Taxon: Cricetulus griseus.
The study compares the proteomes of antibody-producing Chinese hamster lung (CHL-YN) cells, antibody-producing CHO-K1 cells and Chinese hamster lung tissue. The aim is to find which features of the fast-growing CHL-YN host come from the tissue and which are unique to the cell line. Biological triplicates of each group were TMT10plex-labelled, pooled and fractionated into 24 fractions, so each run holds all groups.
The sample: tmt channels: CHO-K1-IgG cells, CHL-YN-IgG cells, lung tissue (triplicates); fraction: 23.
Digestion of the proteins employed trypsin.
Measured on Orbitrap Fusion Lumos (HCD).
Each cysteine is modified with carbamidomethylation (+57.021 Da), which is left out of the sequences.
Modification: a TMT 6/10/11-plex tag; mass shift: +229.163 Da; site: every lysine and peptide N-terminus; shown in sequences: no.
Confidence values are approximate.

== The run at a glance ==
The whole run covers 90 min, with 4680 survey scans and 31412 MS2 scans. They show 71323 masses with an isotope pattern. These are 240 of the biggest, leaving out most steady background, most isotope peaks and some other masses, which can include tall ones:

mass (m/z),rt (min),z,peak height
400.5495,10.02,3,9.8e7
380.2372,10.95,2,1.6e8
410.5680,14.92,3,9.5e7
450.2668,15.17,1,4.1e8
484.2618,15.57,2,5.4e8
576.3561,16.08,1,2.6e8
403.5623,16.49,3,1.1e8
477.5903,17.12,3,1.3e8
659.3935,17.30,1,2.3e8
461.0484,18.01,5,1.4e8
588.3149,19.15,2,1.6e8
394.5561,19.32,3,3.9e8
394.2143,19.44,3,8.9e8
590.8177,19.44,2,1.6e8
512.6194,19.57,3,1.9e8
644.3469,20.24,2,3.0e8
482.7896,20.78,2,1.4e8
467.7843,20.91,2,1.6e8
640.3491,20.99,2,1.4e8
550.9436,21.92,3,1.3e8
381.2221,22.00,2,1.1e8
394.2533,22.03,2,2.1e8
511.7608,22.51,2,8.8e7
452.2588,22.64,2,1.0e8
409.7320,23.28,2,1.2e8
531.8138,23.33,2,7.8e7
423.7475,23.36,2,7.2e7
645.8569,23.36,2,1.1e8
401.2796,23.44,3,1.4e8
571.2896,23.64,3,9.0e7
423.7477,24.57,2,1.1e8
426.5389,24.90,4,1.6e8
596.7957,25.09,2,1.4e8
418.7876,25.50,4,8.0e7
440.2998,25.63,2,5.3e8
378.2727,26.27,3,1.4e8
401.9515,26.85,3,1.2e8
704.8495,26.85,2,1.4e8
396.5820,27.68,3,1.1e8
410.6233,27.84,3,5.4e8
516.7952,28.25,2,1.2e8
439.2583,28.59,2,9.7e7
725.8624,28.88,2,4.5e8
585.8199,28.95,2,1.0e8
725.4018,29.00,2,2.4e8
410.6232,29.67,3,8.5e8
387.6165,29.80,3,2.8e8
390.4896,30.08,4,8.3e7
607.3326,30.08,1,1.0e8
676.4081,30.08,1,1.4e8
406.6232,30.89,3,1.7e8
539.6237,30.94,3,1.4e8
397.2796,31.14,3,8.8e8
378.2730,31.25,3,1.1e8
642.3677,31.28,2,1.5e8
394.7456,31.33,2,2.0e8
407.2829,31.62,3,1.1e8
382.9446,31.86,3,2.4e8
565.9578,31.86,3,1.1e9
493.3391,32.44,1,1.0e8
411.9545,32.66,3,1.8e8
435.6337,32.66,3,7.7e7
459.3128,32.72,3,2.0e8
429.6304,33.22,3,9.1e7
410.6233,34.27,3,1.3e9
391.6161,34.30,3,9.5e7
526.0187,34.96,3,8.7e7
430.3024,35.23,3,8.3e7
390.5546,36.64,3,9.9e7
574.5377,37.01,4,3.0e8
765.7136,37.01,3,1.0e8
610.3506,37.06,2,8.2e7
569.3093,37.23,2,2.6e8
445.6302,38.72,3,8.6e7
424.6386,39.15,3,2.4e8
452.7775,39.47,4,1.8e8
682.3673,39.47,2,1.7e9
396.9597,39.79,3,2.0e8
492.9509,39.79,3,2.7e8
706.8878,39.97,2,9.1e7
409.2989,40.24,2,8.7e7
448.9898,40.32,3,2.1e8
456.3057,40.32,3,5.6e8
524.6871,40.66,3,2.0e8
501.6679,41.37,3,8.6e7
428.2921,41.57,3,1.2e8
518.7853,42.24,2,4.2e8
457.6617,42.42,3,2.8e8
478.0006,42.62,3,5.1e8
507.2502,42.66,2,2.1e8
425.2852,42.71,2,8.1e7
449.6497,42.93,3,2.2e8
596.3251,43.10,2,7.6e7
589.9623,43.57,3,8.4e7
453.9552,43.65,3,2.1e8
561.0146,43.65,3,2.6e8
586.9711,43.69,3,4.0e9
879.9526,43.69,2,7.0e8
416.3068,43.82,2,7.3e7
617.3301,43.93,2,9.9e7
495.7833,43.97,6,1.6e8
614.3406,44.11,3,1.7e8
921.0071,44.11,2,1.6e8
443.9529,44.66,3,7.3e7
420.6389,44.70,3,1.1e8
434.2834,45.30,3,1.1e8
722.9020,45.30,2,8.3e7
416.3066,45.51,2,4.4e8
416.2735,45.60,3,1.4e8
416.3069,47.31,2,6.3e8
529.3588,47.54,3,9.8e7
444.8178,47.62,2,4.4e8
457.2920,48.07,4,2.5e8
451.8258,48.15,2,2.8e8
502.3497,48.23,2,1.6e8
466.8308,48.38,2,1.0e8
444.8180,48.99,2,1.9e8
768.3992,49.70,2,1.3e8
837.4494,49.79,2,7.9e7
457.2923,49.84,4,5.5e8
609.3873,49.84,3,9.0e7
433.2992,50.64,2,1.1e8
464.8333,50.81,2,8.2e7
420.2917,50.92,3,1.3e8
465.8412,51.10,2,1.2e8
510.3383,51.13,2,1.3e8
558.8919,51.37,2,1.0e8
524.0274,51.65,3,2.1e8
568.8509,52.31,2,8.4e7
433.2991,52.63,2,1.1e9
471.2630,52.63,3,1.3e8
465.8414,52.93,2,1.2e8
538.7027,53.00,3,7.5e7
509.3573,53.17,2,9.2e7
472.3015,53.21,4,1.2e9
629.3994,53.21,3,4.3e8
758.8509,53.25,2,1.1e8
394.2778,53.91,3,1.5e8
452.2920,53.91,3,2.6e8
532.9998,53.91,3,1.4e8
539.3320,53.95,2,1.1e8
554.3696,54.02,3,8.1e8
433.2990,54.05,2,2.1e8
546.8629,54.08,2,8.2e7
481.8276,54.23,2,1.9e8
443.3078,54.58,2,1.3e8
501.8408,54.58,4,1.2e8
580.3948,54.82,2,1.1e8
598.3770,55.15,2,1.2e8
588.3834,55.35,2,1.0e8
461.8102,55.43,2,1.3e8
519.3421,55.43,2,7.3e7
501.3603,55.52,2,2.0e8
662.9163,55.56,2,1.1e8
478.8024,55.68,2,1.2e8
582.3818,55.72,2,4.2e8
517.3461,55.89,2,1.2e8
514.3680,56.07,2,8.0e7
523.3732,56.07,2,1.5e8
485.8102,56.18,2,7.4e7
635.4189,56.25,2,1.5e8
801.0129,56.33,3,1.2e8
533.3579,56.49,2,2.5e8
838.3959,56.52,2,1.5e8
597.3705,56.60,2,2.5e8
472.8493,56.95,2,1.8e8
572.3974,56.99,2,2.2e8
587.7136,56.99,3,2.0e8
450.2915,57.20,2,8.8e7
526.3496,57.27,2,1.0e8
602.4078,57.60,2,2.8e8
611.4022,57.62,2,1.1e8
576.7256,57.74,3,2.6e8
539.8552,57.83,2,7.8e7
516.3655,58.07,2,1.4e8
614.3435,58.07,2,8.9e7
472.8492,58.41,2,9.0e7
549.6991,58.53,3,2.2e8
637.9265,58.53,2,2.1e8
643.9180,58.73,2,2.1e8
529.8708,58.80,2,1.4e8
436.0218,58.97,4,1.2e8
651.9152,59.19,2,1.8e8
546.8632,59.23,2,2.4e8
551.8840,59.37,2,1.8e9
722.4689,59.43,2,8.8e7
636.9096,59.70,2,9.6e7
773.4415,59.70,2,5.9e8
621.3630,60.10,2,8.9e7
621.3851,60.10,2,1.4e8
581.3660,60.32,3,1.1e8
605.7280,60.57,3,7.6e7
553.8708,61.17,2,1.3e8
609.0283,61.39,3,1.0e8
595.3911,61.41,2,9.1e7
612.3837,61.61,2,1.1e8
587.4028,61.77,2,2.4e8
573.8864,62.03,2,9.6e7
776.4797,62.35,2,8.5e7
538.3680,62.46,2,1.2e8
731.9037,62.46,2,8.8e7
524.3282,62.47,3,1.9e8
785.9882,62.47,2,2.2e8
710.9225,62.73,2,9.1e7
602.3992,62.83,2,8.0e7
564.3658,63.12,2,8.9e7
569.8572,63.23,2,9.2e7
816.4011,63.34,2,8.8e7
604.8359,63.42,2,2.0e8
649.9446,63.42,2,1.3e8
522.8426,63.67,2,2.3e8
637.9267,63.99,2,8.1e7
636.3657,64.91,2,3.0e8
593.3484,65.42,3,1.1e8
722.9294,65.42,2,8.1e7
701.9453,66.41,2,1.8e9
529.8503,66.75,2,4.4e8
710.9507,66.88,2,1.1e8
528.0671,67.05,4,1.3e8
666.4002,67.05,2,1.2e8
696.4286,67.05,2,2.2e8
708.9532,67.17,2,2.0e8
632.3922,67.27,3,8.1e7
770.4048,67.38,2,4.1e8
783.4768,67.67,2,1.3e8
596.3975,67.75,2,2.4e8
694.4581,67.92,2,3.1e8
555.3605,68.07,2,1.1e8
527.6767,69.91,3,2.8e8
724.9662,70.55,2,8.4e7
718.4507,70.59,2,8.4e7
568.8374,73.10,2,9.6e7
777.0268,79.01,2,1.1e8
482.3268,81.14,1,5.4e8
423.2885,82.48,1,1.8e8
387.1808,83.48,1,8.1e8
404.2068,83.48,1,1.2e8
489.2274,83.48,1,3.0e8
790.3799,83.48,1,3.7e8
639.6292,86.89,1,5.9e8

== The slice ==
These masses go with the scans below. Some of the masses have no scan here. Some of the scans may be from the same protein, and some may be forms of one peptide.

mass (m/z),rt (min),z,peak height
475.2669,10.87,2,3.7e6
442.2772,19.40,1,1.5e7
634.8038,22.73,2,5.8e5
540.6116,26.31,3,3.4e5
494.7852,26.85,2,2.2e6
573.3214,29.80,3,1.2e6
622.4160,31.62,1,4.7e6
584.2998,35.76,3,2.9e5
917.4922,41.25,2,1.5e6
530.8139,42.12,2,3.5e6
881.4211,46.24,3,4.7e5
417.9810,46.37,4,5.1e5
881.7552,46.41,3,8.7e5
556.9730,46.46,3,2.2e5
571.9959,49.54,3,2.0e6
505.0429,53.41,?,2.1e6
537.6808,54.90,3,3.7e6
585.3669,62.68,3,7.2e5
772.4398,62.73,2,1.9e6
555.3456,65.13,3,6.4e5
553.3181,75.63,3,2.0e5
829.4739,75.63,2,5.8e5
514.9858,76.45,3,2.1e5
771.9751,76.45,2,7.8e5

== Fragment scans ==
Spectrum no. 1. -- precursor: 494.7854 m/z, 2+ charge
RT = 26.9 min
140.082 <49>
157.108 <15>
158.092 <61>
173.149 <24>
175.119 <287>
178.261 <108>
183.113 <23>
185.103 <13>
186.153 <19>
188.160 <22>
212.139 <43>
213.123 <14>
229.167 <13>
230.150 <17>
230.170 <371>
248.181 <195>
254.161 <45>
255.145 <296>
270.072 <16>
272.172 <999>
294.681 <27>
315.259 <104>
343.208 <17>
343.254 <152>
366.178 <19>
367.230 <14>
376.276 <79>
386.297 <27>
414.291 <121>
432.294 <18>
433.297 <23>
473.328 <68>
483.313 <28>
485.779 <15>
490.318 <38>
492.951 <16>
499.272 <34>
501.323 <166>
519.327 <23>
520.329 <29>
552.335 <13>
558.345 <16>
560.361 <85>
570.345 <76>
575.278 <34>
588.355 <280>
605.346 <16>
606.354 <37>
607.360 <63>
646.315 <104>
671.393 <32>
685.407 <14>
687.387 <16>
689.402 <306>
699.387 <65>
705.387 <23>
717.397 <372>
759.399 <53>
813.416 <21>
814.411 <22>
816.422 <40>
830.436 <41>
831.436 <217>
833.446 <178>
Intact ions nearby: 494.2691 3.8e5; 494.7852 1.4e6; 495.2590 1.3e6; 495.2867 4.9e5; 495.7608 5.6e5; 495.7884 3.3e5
Top hit: LASSEPR
Confidence in the match: firm, 99%
Source protein: OTU domain-containing protein 7B (H671_1g3057, A0A061IP47)
Peak identities: y1 at 175.119, y2 at 272.172, y5 at 575.278, y6 at 646.315, b1 at 343.254, b2 at 414.291, b3 at 501.323, b4 at 588.355, b5 at 717.397, y1-18 at 157.108, y1-17 at 158.092, y2-18 at 254.161, y2-17 at 255.145, b3-18 at 483.313, b4-18 at 570.345, b5-18 at 699.387, a1 at 315.259, a2 at 386.297, a3 at 473.328, a4 at 560.361, a5 at 689.402, precursor-18^2 at 485.779, tag ion at 230.170

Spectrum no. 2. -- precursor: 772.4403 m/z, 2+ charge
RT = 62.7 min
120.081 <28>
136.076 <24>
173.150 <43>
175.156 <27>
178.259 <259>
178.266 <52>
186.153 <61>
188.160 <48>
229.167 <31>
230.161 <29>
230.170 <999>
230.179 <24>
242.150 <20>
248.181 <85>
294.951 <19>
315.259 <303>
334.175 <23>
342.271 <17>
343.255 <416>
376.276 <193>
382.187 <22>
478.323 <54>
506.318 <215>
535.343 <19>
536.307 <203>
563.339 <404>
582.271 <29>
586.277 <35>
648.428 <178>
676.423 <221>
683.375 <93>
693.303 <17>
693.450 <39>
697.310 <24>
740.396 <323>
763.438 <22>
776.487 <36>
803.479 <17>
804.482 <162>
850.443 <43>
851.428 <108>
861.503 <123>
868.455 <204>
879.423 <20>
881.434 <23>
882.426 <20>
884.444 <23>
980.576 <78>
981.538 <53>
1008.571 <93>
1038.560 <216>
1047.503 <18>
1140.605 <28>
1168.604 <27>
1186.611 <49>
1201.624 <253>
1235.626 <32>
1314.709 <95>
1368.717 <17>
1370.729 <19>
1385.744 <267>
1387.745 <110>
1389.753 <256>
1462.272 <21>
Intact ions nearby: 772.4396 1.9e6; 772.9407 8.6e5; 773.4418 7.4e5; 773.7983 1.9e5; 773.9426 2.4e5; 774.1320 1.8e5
Top hit: LYGIQGFCK
Confidence in the match: firm, 99%
Source protein: GrpE protein homolog (I79_002045, G3GWC4)
Peak identities: y1 at 376.276, y2 at 536.307, y3 at 683.375, y4 at 740.396, y5 at 868.455, y6 at 981.538, y7 at 1038.560, y8 at 1201.624, b1 at 343.255, b2 at 506.318, b3 at 563.339, b4 at 676.423, b5 at 804.482, b6 at 861.503, b7 at 1008.571, b8 at 1168.604, y5-17 at 851.428, a1 at 315.259, a2 at 478.323, a3 at 535.343, a4 at 648.428, a5 at 776.487, a7 at 980.576, a8 at 1140.605, precursor-18^2 at 763.438, int IQ at 242.150, int YGI at 334.175, F immonium at 120.081, Y immonium at 136.076, tag ion at 230.170

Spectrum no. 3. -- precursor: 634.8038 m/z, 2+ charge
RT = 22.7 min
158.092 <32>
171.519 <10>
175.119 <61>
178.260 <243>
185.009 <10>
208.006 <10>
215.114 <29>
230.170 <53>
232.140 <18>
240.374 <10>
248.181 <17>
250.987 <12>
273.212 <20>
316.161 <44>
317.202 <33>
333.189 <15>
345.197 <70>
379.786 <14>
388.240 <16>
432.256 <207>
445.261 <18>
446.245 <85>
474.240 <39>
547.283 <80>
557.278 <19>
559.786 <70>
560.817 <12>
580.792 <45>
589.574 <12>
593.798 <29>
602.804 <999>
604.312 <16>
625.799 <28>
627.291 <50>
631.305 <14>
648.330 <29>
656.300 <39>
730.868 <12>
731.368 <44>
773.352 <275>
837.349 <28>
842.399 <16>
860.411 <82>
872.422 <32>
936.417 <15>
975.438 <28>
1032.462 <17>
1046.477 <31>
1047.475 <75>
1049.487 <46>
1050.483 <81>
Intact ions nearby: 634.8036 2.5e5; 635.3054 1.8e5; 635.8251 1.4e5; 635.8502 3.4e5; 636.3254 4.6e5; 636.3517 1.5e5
Top hit: DEM[Oxidation]TDVTGR
Confidence in the match: firm, 99%
Source protein: Protein argonaute-2 (Ago2, A0A9J7GUR3)
Peak identities: y1 at 175.119, y2 at 232.140, y3 at 333.189, y4 at 432.256, y5 at 547.283, y6 at 648.330, b1 at 345.197, b2 at 474.240, b5 at 837.349, b6 at 936.417, y1-17 at 158.092, y2-17 at 215.114, y3-17 at 316.161, y6-17 at 631.305, y7-64 at 731.368, y8-64 at 860.411, b3-64 at 557.278, b5-64 at 773.352, b6-64 at 872.422, a1 at 317.202, a2 at 446.245, precursor-64^2 at 602.804, precursor-18^2 at 625.799, tag ion at 230.170

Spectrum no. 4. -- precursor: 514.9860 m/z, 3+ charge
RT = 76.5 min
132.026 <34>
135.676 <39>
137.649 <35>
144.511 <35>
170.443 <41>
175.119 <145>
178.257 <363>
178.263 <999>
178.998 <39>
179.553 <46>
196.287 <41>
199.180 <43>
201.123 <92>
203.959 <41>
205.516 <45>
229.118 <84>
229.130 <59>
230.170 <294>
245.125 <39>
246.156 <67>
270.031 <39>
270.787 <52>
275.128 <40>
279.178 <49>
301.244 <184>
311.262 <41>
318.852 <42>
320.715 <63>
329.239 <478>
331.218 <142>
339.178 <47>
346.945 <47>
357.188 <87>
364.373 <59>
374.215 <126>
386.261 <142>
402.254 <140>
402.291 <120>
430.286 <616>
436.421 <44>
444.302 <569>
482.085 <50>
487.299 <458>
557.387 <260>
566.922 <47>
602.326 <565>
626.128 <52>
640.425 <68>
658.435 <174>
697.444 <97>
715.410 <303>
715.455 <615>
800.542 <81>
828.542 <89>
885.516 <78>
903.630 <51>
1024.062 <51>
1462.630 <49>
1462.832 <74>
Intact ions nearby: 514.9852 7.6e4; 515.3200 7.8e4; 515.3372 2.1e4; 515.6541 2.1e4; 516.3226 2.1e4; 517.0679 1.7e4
Top hit: TLLTGLLDLQAR
Confidence in the match: firm, 99%
Source protein: 4-aminobutyrate aminotransferase, mitochondrial (Abat, A0A8C2ME74)
Peak identities: y1 at 175.119, y2 at 246.156, y3 at 374.215, y4 at 487.299, y5 at 602.326, y6 at 715.410, y8 at 885.516, b1 at 331.218, b2 at 444.302, b3 at 557.387, b4 at 658.435, b5 at 715.455, b6 at 828.542, y2-17 at 229.130, y3-17 at 357.188, b4-18 at 640.425, b5-18 at 697.444, a6 at 800.542, int LD-28 at 201.123, int LD at 229.118, tag ion at 230.170

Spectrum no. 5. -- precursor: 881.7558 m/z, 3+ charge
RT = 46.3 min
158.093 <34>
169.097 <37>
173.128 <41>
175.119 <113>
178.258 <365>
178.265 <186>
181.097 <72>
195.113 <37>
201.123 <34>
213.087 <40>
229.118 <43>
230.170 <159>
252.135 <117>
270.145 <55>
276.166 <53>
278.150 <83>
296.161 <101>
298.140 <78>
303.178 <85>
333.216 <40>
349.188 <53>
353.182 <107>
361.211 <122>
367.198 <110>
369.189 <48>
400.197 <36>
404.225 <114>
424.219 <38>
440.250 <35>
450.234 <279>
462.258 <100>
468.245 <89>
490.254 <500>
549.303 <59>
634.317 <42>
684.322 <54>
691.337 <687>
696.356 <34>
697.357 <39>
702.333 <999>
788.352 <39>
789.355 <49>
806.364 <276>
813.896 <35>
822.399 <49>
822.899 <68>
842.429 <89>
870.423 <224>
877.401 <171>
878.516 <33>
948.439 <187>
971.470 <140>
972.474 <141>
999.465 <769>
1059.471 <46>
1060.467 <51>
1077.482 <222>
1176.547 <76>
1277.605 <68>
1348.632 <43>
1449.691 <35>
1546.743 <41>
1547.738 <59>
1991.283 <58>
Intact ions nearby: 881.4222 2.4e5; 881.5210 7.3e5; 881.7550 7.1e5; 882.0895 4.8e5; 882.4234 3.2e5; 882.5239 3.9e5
Top hit: MEPDPAEPPTATVEAAN[Deamidated]GTEQTR as its M+1 isotope
Confidence in the match: good, 90%
Source protein: Smoothelin isoform X4 (Smtn, A0A9J7J5Z4)
Peak identities: y1 at 175.119, y2 at 276.166, y3 at 404.225, y5 at 634.317, y6 at 691.337, y7 at 806.364, y8 at 877.401, y9 at 948.439, y10 at 1077.482, y11 at 1176.547, y12 at 1277.605, y13 at 1348.632, y14 at 1449.691, y15 at 1546.743, y16^2 at 822.399, b1 at 361.211, b2 at 490.254, b4 at 702.333, b6 at 870.423, b7 at 999.465, y1-17 at 158.093, y7-18 at 788.352, y10-18 at 1059.471, b4-18 at 684.322, a1 at 333.216, a2 at 462.258, a6 at 842.429, a7 at 971.470, int PA at 169.097, int TV-28 at 173.128, int PP at 195.113, int TV at 201.123, int PD at 213.087, int VE at 229.118, int PTA-18 at 252.135, int PTA at 270.145, int PPT-18 at 278.150, int PPT at 296.161, int PAE at 298.140, int PPTA at 367.198, int PPTAT at 468.245, tag ion at 230.170, y7-18 isotope at 789.355, y16^2 isotope at 822.899, a7 isotope at 972.474, y10-18 isotope at 1060.467, y15 isotope at 1547.738

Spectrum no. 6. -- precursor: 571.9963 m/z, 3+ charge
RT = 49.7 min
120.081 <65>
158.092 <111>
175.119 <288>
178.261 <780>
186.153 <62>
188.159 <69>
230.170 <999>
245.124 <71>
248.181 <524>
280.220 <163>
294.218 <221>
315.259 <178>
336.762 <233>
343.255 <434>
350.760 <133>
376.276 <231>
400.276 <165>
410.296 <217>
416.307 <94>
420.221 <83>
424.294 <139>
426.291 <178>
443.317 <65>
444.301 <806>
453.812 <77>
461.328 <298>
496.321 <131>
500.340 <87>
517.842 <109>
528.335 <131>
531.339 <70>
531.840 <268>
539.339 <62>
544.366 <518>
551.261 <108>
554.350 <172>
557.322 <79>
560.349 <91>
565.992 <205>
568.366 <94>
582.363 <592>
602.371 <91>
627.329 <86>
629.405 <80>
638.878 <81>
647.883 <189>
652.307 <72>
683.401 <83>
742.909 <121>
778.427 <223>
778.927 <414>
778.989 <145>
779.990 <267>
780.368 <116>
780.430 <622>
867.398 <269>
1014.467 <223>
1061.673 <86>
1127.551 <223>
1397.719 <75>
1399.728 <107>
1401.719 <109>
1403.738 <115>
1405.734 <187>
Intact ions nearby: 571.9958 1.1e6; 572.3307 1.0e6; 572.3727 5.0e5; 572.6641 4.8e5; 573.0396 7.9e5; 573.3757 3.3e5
Top hit: KLFSGATMASSR
Confidence in the match: firm, 99%
Source protein: Glucagon receptor (H671_7g18347, A0A061HWS1)
Peak identities: y1 at 175.119, y4 at 420.221, y5 at 551.261, y6 at 652.307, y8 at 780.368, y9 at 867.398, y10 at 1014.467, y11 at 1127.551, b1^2 at 294.218, b2^2 at 350.760, b3^2 at 424.294, b5^2 at 496.321, b6^2 at 531.840, b7^2 at 582.363, b8^2 at 647.883, b9^2 at 683.401, y1-17 at 158.092, y2-17 at 245.124, b8-18^2 at 638.878, precursor-18^3 at 565.992, F immonium at 120.081, tag ion at 230.170

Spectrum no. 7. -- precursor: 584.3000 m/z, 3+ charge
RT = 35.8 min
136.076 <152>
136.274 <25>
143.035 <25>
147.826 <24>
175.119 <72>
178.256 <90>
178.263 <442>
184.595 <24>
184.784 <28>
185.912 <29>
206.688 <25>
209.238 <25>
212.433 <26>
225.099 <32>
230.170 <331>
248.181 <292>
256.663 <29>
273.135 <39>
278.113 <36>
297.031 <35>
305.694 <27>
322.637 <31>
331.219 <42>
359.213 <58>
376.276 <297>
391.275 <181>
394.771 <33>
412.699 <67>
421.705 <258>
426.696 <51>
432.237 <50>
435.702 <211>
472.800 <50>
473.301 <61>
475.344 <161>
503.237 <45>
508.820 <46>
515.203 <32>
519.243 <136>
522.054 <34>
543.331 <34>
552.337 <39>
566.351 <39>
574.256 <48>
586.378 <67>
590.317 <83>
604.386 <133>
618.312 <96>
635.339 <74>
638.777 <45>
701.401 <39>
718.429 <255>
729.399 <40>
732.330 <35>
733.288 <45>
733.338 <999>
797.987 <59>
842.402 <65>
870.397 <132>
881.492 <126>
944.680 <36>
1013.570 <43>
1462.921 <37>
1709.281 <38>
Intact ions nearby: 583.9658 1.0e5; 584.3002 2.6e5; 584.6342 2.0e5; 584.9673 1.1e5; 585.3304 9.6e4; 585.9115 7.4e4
Top hit: ECVDHYNEVK
Confidence in the match: firm, 99%
Source protein: NADH dehydrogenase [ubiquinone] 1 alpha subcomplex subunit 10, mitochondrial (Ndufa10, A0A9J7FAQ6)
Peak identities: y1 at 376.276, y2 at 475.344, y3 at 604.386, y4 at 718.429, y5 at 881.492, b1 at 359.213, b2 at 519.243, b3 at 618.312, b4 at 733.338, b5 at 870.397, b5^2 at 435.702, b7^2 at 574.256, b8^2 at 638.777, y3-18 at 586.378, y4-17 at 701.401, b5-18^2 at 426.696, a1 at 331.219, a3 at 590.317, a5 at 842.402, int YN at 278.113, Y immonium at 136.076, tag ion at 230.170

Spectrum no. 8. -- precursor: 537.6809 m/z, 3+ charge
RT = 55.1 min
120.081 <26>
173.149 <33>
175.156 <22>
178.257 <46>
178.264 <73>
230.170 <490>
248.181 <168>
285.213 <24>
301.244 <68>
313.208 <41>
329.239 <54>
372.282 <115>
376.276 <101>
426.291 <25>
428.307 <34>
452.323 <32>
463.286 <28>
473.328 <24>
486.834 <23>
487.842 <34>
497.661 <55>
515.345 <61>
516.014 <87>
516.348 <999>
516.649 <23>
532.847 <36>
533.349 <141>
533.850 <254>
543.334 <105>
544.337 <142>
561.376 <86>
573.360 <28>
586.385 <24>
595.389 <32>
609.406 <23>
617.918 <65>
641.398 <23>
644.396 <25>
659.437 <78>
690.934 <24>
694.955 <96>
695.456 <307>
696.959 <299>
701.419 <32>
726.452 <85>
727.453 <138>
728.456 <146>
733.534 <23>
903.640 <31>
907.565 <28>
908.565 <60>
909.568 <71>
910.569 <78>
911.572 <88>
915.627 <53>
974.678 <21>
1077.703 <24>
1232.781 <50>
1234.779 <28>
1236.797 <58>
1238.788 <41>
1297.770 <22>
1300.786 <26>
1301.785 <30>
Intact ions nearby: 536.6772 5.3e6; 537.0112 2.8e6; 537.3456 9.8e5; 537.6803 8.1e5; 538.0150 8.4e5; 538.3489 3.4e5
Top hit: M[Oxidation]IFAGIKK
Confidence in the match: good, 90%
Source protein: Cytochrome c, somatic (LOC100773626, A0A8C2LSW0)
Peak identities: y1 at 376.276, y2 at 733.534, y4 at 903.640, y4^2 at 452.323, y5 at 974.678, y5^2 at 487.842, y6^2 at 561.376, y7^2 at 617.918, y7-17^2 at 609.406, b2-64 at 426.291, b3-64 at 573.360, b4-64 at 644.396, b5-64 at 701.419, precursor-64^3 at 516.348, F immonium at 120.081, tag ion at 230.170

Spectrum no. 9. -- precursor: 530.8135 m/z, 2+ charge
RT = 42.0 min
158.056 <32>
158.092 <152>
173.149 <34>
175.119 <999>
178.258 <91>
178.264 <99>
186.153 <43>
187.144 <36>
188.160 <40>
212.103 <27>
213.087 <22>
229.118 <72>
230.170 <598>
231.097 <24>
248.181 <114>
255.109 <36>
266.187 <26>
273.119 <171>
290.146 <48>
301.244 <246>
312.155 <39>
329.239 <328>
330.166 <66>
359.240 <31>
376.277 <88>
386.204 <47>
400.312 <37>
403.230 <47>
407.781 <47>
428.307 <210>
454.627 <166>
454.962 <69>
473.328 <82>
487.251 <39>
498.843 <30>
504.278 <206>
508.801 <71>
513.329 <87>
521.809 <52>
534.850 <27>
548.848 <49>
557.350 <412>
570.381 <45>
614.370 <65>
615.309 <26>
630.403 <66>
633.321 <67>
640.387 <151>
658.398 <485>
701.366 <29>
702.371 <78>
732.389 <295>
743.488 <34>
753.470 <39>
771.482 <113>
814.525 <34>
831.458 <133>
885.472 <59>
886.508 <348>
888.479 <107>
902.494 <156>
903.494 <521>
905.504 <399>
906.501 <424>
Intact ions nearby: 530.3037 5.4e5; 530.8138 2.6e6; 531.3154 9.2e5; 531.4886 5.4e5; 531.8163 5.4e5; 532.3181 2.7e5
Top hit: VVETLDR
Confidence in the match: firm, 99%
Source protein: StAR-related lipid transfer protein 13 (Stard13, A0A9J7JLP2)
Peak identities: y1 at 175.119, y2 at 290.146, y3 at 403.230, y4 at 504.278, y5 at 633.321, y6 at 732.389, b1 at 329.239, b2 at 428.307, b3 at 557.350, b4 at 658.398, b5 at 771.482, b6 at 886.508, y1-17 at 158.092, y2-17 at 273.119, y3-17 at 386.204, y4-17 at 487.251, y5-18 at 615.309, b4-18 at 640.387, b5-18 at 753.470, a1 at 301.244, a2 at 400.312, a4 at 630.403, a5 at 743.488, precursor-18^2 at 521.809, int ET-18 at 213.087, int VE at 229.118, int ET at 231.097, int VET-18 at 312.155, int VET at 330.166, tag ion at 230.170

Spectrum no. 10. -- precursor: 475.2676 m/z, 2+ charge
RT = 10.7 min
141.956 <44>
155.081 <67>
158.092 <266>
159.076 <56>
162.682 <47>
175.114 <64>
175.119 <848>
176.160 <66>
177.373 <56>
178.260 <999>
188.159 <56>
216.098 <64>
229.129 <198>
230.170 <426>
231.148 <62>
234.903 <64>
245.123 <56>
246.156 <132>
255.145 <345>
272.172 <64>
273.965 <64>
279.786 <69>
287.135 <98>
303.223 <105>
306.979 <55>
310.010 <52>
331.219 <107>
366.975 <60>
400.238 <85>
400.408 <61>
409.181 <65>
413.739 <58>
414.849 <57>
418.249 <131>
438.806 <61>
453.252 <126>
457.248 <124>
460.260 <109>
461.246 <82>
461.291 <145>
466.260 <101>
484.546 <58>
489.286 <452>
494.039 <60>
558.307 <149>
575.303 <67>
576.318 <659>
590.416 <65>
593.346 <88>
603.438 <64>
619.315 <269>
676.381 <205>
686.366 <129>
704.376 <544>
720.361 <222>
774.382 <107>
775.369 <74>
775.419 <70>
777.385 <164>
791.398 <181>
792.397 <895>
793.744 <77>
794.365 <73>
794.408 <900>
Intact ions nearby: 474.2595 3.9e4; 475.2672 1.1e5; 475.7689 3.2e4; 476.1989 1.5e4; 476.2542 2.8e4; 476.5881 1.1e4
Top hit: TSASQAR
Confidence in the match: firm, 98%
Source protein: Smoothelin isoform X4 (Smtn, A0A9J7J5Z4)
Peak identities: y1 at 175.119, y2 at 246.156, y4 at 461.246, y6 at 619.315, b1 at 331.219, b2 at 418.249, b3 at 489.286, b4 at 576.318, b5 at 704.376, b6 at 775.419, y1-17 at 158.092, y2-17 at 229.129, b2-18 at 400.238, b4-18 at 558.307, b5-18 at 686.366, a1 at 303.223, a3 at 461.291, a5 at 676.381, precursor-18^2 at 466.260, int ASQ at 287.135, tag ion at 230.170

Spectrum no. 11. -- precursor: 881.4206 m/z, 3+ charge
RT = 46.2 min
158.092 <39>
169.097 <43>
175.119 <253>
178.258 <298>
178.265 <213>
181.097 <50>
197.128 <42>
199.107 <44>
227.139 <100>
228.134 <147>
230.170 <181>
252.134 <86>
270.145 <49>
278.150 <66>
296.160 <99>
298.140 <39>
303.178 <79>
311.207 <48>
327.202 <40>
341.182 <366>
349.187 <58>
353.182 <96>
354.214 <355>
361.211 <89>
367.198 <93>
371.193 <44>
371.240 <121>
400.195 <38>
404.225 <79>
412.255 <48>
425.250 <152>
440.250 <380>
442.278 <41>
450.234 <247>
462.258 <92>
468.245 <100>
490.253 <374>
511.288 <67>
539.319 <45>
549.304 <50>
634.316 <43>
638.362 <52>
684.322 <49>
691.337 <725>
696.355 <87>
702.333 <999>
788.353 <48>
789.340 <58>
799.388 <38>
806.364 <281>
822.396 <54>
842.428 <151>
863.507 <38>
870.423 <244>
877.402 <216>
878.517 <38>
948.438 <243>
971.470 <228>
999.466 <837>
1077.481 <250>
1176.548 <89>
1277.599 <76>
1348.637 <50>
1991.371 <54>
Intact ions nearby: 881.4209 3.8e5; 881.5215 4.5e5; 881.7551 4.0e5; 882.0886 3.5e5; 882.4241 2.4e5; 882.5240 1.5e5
Top hit: MEPDPAEPPTATVEAAN[Deamidated]GTEQTR
Confidence in the match: firm, 99%
Source protein: Smoothelin isoform X4 (Smtn, A0A9J7J5Z4)
Peak identities: y1 at 175.119, y3 at 404.225, y5 at 634.316, y6 at 691.337, y7 at 806.364, y8 at 877.402, y9 at 948.438, y10 at 1077.481, y11 at 1176.548, y12 at 1277.599, y13 at 1348.637, y16^2 at 822.396, b1 at 361.211, b2 at 490.253, b4 at 702.333, b5 at 799.388, b6 at 870.423, b7 at 999.466, y1-17 at 158.092, y7-18 at 788.353, y7-17 at 789.340, b4-18 at 684.322, a2 at 462.258, a6 at 842.428, a7 at 971.470, int PA at 169.097, int PT-18 at 181.097, int PT at 199.107, int PTA-18 at 252.134, int PTA at 270.145, int PPT-18 at 278.150, int PPT at 296.160, int PAE at 298.140, int PPTA at 367.198, int PTAT at 371.193, int PPTAT at 468.245, tag ion at 230.170

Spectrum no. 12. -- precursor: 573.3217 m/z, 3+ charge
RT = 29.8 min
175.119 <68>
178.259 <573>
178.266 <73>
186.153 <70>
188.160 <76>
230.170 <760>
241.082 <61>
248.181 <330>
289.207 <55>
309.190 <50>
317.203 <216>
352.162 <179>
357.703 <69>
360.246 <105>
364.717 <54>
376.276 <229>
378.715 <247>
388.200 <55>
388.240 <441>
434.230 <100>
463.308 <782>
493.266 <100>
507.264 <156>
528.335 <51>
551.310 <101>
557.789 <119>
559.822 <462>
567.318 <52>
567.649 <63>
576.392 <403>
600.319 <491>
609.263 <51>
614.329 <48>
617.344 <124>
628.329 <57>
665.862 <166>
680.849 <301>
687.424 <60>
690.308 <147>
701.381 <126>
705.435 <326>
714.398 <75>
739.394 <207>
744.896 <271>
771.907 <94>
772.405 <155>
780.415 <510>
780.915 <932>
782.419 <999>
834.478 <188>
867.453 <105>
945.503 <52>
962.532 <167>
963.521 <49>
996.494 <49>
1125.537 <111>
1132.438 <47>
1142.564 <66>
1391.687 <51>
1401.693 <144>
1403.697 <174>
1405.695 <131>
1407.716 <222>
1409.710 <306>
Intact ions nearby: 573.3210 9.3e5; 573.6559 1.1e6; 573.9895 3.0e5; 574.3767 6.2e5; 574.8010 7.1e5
Top hit: SAPDRQEEISK
Confidence in the match: firm, 99%
Source protein: Protein argonaute-2 (Ago2, A0A9J7GUR3)
Peak identities: y1 at 376.276, y2 at 463.308, y3 at 576.392, y4 at 705.435, y5 at 834.478, y6 at 962.532, y7^2 at 559.822, y9^2 at 665.862, y10^2 at 701.381, b1 at 317.203, b2 at 388.240, b4 at 600.319, b5^2 at 378.715, b7^2 at 507.264, b8 at 1142.564, b9^2 at 628.329, y4-18 at 687.424, y6-17 at 945.503, y7-17^2 at 551.310, b5-17 at 739.394, b6-17 at 867.453, b6-17^2 at 434.230, b7-17 at 996.494, b8-17 at 1125.537, a1 at 289.207, a2 at 360.246, precursor-18^3 at 567.318, precursor-17^3 at 567.649, tag ion at 230.170

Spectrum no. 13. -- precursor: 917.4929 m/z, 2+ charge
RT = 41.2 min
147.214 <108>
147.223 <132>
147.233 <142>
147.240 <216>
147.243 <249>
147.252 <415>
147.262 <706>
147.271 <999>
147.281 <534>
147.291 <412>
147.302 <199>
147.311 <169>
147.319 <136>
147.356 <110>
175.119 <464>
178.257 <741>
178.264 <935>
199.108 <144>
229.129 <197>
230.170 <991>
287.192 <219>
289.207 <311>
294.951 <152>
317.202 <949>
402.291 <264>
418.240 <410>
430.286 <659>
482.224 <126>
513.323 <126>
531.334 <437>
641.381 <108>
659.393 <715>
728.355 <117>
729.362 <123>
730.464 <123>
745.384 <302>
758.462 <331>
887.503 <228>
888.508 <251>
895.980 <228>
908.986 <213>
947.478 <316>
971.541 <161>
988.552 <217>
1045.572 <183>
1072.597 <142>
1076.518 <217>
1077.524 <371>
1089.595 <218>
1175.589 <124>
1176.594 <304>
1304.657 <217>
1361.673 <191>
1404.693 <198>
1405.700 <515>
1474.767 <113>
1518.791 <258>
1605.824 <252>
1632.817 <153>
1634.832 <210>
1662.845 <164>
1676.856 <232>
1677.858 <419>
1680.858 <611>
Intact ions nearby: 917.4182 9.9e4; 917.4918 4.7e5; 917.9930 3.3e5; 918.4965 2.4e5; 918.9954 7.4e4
Top hit: SITQVETTPTETAAR
Confidence in the match: firm, 99%
Source protein: Kinetochore-associated protein NSL1 homolog isoform X2 (Nsl1, A0A8C2MEN0)
Peak identities: y1 at 175.119, y4 at 418.240, y7 at 745.384, y9 at 947.478, y10 at 1076.518, y11 at 1175.589, y13 at 1404.693, b1 at 317.202, b2 at 430.286, b3 at 531.334, b4 at 659.393, b5 at 758.462, b6 at 887.503, b7 at 988.552, b8 at 1089.595, y2-17 at 229.129, y7-17 at 728.355, b3-18 at 513.323, b4-18 at 641.381, a1 at 289.207, a2 at 402.291, a5 at 730.464, precursor-17^2 at 908.986, tag ion at 230.170, b6 isotope at 888.508

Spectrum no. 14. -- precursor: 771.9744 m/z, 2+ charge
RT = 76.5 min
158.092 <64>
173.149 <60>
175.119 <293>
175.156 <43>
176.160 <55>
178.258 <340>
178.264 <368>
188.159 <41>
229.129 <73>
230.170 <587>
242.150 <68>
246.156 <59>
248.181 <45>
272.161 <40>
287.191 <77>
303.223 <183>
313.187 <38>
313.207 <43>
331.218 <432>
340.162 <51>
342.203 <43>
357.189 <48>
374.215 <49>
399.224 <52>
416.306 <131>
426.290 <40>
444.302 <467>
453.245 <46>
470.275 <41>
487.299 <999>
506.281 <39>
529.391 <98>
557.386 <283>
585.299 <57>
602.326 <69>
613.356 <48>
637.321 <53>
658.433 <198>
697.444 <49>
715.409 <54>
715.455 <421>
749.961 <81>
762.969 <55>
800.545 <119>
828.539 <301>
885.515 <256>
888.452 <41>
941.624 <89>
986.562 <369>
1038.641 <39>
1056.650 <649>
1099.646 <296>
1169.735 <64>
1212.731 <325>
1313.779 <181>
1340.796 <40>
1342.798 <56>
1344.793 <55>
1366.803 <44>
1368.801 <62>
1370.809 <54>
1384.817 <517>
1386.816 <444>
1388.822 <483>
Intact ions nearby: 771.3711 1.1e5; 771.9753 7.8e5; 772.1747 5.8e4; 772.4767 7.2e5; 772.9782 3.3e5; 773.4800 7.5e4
Same neutral mass as scan 4, at another charge and at about the same time. Recurring here: that scan's b6, y1, y2, y3, y4, y5, y6 and y8.
Top hit: TLLTGLLDLQAR
Confidence in the match: firm, 99%
Source protein: 4-aminobutyrate aminotransferase, mitochondrial (Abat, A0A8C2ME74)
Peak identities: y1 at 175.119, y2 at 246.156, y3 at 374.215, y4 at 487.299, y5 at 602.326, y6 at 715.409, y8 at 885.515, y9 at 986.562, y10 at 1099.646, y11 at 1212.731, b1 at 331.218, b2 at 444.302, b3 at 557.386, b4 at 658.433, b5 at 715.455, b6 at 828.539, b7 at 941.624, b8 at 1056.650, b9 at 1169.735, y1-17 at 158.092, y2-17 at 229.129, y3-17 at 357.189, y4-17 at 470.275, y5-17 at 585.299, b2-18 at 426.290, b5-18 at 697.444, b8-18 at 1038.641, a1 at 303.223, a2 at 416.306, a3 at 529.391, a6 at 800.545, precursor-18^2 at 762.969, int LQ at 242.150, int LTG at 272.161, int LQA at 313.187, int LLD at 342.203, int GLLD at 399.224, tag ion at 230.170

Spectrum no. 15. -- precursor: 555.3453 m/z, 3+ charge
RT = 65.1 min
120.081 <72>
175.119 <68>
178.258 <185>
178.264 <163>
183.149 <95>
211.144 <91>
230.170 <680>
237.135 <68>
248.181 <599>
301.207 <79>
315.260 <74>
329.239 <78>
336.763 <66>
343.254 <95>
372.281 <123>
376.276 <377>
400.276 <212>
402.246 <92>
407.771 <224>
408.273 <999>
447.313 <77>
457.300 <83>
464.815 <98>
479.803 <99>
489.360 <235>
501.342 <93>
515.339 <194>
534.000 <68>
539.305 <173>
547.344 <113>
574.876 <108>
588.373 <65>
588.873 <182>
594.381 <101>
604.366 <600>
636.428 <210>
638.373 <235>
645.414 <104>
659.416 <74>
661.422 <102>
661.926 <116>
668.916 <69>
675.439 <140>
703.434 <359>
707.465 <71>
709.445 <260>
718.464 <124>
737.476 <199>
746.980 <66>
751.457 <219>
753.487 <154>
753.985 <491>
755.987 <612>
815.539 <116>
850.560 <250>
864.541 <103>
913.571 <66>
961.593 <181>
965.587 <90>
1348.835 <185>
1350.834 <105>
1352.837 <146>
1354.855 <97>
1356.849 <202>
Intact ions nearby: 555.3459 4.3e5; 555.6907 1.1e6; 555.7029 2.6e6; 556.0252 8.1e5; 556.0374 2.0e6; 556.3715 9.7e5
Top hit: AVFGVPLIVHVQR
Confidence in the match: firm, 99%
Source protein: StAR-related lipid transfer protein 13 (Stard13, A0A9J7JLP2)
Peak identities: y1 at 175.119, y3 at 402.246, y4 at 539.305, y5 at 638.373, y6 at 751.457, y7 at 864.541, y8 at 961.593, b1 at 301.207, b2 at 400.276, b3 at 547.344, b4 at 604.366, b5 at 703.434, b7 at 913.571, a2 at 372.281, a5 at 675.439, F immonium at 120.081, tag ion at 230.170
Probable co-eluting peptide: LKDLTFLK, charge 3, m/z 555.70; its peaks: y1 at 376.276, y2 at 489.360, y3 at 636.428, y4 at 737.476, b3 at 815.539, y5 at 850.560, y6 at 965.587

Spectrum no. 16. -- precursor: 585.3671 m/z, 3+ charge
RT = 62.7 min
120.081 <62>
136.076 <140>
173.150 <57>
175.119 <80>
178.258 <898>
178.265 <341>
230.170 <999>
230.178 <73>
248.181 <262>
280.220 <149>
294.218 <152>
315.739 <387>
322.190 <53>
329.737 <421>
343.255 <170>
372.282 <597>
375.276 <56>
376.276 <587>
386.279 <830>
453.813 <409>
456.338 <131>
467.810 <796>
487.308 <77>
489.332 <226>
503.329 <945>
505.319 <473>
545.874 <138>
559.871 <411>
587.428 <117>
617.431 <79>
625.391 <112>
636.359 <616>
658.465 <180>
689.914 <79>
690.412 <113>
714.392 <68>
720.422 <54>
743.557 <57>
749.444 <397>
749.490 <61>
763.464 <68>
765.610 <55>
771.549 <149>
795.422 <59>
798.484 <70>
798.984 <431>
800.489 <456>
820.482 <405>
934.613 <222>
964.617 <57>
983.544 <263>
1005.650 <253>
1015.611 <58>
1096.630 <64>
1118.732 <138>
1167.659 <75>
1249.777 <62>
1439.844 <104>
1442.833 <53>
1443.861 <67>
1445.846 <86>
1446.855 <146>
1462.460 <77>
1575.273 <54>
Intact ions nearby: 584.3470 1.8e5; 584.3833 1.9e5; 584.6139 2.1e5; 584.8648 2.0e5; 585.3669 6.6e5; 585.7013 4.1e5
Top hit: KALYALMEK
Confidence in the match: firm, 99%
Source protein: OTU domain-containing protein 7B (H671_1g3057, A0A061IP47)
Peak identities: y1 at 376.276, y2 at 505.319, y3 at 636.359, y4 at 749.444, y5 at 820.482, y6 at 983.544, y7 at 1096.630, y8 at 1167.659, b1 at 587.428, b1^2 at 294.218, b2 at 658.465, b2^2 at 329.737, b3 at 771.549, b3^2 at 386.279, b4 at 934.613, b4^2 at 467.810, b5 at 1005.650, b5^2 at 503.329, b6 at 1118.732, b6^2 at 559.871, b7 at 1249.777, b7^2 at 625.391, b8^2 at 689.914, y2-18 at 487.308, a3 at 743.557, Y immonium at 136.076, tag ion at 230.170, b8^2 isotope at 690.412

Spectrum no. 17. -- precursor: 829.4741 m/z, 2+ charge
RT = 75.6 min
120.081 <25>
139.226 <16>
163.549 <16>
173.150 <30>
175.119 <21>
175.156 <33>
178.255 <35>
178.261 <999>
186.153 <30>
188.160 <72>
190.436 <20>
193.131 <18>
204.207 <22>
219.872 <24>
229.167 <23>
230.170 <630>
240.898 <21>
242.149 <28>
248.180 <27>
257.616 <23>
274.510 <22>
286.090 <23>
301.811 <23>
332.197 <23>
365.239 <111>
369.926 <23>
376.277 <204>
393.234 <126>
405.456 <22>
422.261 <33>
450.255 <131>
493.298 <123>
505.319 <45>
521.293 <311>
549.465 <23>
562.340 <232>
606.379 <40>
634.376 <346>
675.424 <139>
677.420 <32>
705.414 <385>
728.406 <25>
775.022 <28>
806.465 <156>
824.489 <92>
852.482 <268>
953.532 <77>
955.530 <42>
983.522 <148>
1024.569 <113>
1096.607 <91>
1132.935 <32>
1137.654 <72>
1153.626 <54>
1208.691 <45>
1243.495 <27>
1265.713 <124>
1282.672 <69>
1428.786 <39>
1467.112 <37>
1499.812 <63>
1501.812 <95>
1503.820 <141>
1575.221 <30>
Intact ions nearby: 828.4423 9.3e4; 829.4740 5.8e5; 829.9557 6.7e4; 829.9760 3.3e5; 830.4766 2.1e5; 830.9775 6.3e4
Top hit: YGALAFMLGEK
Confidence in the match: firm, 99%
Source protein: NADH dehydrogenase [ubiquinone] 1 alpha subcomplex subunit 10, mitochondrial (Ndufa10, A0A9J7FAQ6)
Peak identities: y1 at 376.277, y2 at 505.319, y3 at 562.340, y4 at 675.424, y5 at 806.465, y6 at 953.532, y7 at 1024.569, y8 at 1137.654, y9 at 1208.691, y10 at 1265.713, b1 at 393.234, b2 at 450.255, b3 at 521.293, b4 at 634.376, b5 at 705.414, b6 at 852.482, b7 at 983.522, b8 at 1096.607, b9 at 1153.626, b10 at 1282.672, a1 at 365.239, a2 at 422.261, a3 at 493.298, a4 at 606.379, a5 at 677.420, a6 at 824.489, a7 at 955.530, int GAL at 242.149, int LAF at 332.197, F immonium at 120.081, tag ion at 230.170

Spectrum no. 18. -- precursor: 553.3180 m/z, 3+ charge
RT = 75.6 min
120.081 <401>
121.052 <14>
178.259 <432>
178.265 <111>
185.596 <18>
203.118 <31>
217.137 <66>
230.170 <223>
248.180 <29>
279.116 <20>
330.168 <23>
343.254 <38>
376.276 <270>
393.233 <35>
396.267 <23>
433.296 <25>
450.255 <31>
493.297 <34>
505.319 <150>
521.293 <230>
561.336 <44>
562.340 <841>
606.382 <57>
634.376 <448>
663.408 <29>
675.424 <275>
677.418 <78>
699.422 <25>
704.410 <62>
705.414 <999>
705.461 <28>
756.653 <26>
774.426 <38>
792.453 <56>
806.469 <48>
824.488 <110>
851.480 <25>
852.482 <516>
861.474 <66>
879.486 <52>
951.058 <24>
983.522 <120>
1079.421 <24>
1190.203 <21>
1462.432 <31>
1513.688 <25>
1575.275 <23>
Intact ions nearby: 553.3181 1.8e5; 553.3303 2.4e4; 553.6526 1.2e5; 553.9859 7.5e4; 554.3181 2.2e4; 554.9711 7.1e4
The same neutral mass as scan 17, at another charge and at about the same time. Recurring here: scan 17's b5, b6, b7, y1, y2, y3, y4 and y5.
Top hit: YGALAFMLGEK
Confidence in the match: firm, 99%
Source protein: NADH dehydrogenase [ubiquinone] 1 alpha subcomplex subunit 10, mitochondrial (Ndufa10, A0A9J7FAQ6)
Peak identities: y1 at 376.276, y2 at 505.319, y3 at 562.340, y4 at 675.424, y5 at 806.469, b1 at 393.233, b2 at 450.255, b3 at 521.293, b4 at 634.376, b5 at 705.414, b6 at 852.482, b7 at 983.522, a3 at 493.297, a4 at 606.382, a5 at 677.418, a6 at 824.488, int FM at 279.116, F immonium at 120.081, tag ion at 230.170

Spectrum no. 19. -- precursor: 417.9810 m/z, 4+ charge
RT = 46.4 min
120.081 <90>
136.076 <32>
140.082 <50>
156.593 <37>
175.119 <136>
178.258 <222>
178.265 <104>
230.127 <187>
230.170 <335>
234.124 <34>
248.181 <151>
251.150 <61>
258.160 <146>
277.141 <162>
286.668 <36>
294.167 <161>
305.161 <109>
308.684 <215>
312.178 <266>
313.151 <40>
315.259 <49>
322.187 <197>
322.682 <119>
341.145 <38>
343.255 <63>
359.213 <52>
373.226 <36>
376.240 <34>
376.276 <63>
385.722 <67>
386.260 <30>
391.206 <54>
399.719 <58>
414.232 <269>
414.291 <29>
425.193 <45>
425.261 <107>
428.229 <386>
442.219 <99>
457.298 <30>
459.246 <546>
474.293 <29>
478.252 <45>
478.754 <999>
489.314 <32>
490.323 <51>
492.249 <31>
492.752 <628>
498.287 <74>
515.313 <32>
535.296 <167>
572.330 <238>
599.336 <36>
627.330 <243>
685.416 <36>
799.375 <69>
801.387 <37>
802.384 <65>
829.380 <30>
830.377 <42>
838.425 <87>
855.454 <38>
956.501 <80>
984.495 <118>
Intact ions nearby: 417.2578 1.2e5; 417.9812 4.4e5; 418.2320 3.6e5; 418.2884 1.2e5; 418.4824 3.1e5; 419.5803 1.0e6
Top hit: EREPGGELLHRF
Confidence in the match: firm, 99%
Source protein: OTU domain-containing protein 7B (H671_1g3057, A0A061IP47)
Peak identities: y2 at 322.187, y3 at 459.246, y3^2 at 230.127, y4 at 572.330, y4^2 at 286.668, y5 at 685.416, b1 at 359.213, b2 at 515.313, b2^2 at 258.160, b3^2 at 322.682, b5^2 at 399.719, b6 at 855.454, b6^2 at 428.229, b7 at 984.495, b7^2 at 492.752, y2-17 at 305.161, y3-17 at 442.219, b2-17 at 498.287, b3-17 at 627.330, b5-17^2 at 391.206, b6-17 at 838.425, a7 at 956.501, int LH at 251.150, int HR at 294.167, int EPGG at 341.145, F immonium at 120.081, tag ion at 230.170

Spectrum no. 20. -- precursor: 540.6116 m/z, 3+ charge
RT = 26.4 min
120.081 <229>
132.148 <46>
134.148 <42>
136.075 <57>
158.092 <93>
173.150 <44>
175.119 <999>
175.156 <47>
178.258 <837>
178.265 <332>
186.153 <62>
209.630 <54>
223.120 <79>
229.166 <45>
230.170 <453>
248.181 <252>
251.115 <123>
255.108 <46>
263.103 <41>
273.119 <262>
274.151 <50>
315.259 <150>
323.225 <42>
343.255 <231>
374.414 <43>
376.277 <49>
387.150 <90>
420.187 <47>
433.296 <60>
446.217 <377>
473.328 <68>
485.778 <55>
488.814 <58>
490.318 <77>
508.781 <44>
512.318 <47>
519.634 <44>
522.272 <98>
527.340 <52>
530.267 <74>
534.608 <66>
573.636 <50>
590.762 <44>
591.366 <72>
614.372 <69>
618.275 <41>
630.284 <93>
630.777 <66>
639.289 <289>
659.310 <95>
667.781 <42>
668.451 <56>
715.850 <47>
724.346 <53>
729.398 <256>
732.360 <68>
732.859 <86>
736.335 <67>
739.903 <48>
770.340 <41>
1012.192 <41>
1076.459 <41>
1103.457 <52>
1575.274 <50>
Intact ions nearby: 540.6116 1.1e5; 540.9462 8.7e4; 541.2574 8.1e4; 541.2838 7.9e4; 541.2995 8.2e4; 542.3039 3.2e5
Top hit: LPSSDSQEESRR
Confidence in the match: firm, 99%
Source protein: Smoothelin isoform X4 (Smtn, A0A9J7J5Z4)
Peak identities: y1 at 175.119, y3^2 at 209.630, y4^2 at 274.151, y7^2 at 446.217, y10^2 at 590.762, y11^2 at 639.289, b1 at 343.255, b3 at 527.340, b4 at 614.372, b5 at 729.398, y1-17 at 158.092, y4-17 at 530.267, y5-17 at 659.310, y9-17 at 1076.459, y11-18^2 at 630.284, y11-17^2 at 630.777, a1 at 315.259, precursor-18^3 at 534.608, int QEE at 387.150, tag ion at 230.170

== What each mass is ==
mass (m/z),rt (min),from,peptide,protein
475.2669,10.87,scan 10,TSASQAR,Smtn
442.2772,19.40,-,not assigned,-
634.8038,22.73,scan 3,DEM[Oxidation]TDVTGR,Ago2
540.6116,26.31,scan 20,LPSSDSQEESRR,Smtn
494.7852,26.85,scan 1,LASSEPR,OTU domain-containing protein 7B (A0A061IP47)
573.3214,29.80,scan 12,SAPDRQEEISK,Ago2
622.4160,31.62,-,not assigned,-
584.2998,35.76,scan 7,ECVDHYNEVK,Ndufa10
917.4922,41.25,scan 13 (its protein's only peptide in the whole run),SITQVETTPTETAAR,Nsl1 (rests on one peptide)
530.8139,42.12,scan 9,VVETLDR,Stard13
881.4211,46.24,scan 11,MEPDPAEPPTATVEAAN[Deamidated]GTEQTR,Smtn
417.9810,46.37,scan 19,EREPGGELLHRF,OTU domain-containing protein 7B (A0A061IP47)
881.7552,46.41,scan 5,MEPDPAEPPTATVEAAN[Deamidated]GTEQTR as its M+1 isotope,Smtn
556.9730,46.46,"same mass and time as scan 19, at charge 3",EREPGGELLHRF,OTU domain-containing protein 7B (A0A061IP47)
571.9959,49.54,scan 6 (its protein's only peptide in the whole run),KLFSGATMASSR,Glucagon receptor (A0A061HWS1) (rests on one peptide)
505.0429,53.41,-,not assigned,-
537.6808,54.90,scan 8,M[Oxidation]IFAGIKK,"Cytochrome c, somatic (A0A8C2LSW0)"
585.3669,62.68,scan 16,KALYALMEK,OTU domain-containing protein 7B (A0A061IP47)
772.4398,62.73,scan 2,LYGIQGFCK,GrpE protein homolog (G3GWC4)
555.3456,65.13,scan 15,AVFGVPLIVHVQR,Stard13
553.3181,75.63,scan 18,YGALAFMLGEK,Ndufa10
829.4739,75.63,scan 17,YGALAFMLGEK,Ndufa10
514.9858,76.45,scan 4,TLLTGLLDLQAR,Abat
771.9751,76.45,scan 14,TLLTGLLDLQAR,Abat

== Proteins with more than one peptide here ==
- Scans 1, 16 and 19: 3 peptides of OTU domain-containing protein 7B (H671_1g3057, A0A061IP47). These scans cover residues 246-254, 295-301 and 861-872 of its 872 residues.
- Scans 3 and 12: 2 peptides of Protein argonaute-2 (Ago2, A0A9J7GUR3). These scans cover residues 373-383 and 405-413 of its 861 residues.
- Scans 5, 10, 11 and 20: 3 peptides of Smoothelin isoform X4 (Smtn, A0A9J7J5Z4). These scans cover residues 137-148, 545-567 and 762-768 of its 944 residues.
- Scans 7, 17 and 18: 2 peptides of NADH dehydrogenase [ubiquinone] 1 alpha subcomplex subunit 10, mitochondrial (Ndufa10, A0A9J7FAQ6). These scans cover residues 38-48 and 182-191 of its 388 residues.
- Scans 9 and 15: 2 peptides of StAR-related lipid transfer protein 13 (Stard13, A0A9J7JLP2). These scans cover residues 678-690 and 1005-1011 of its 1132 residues.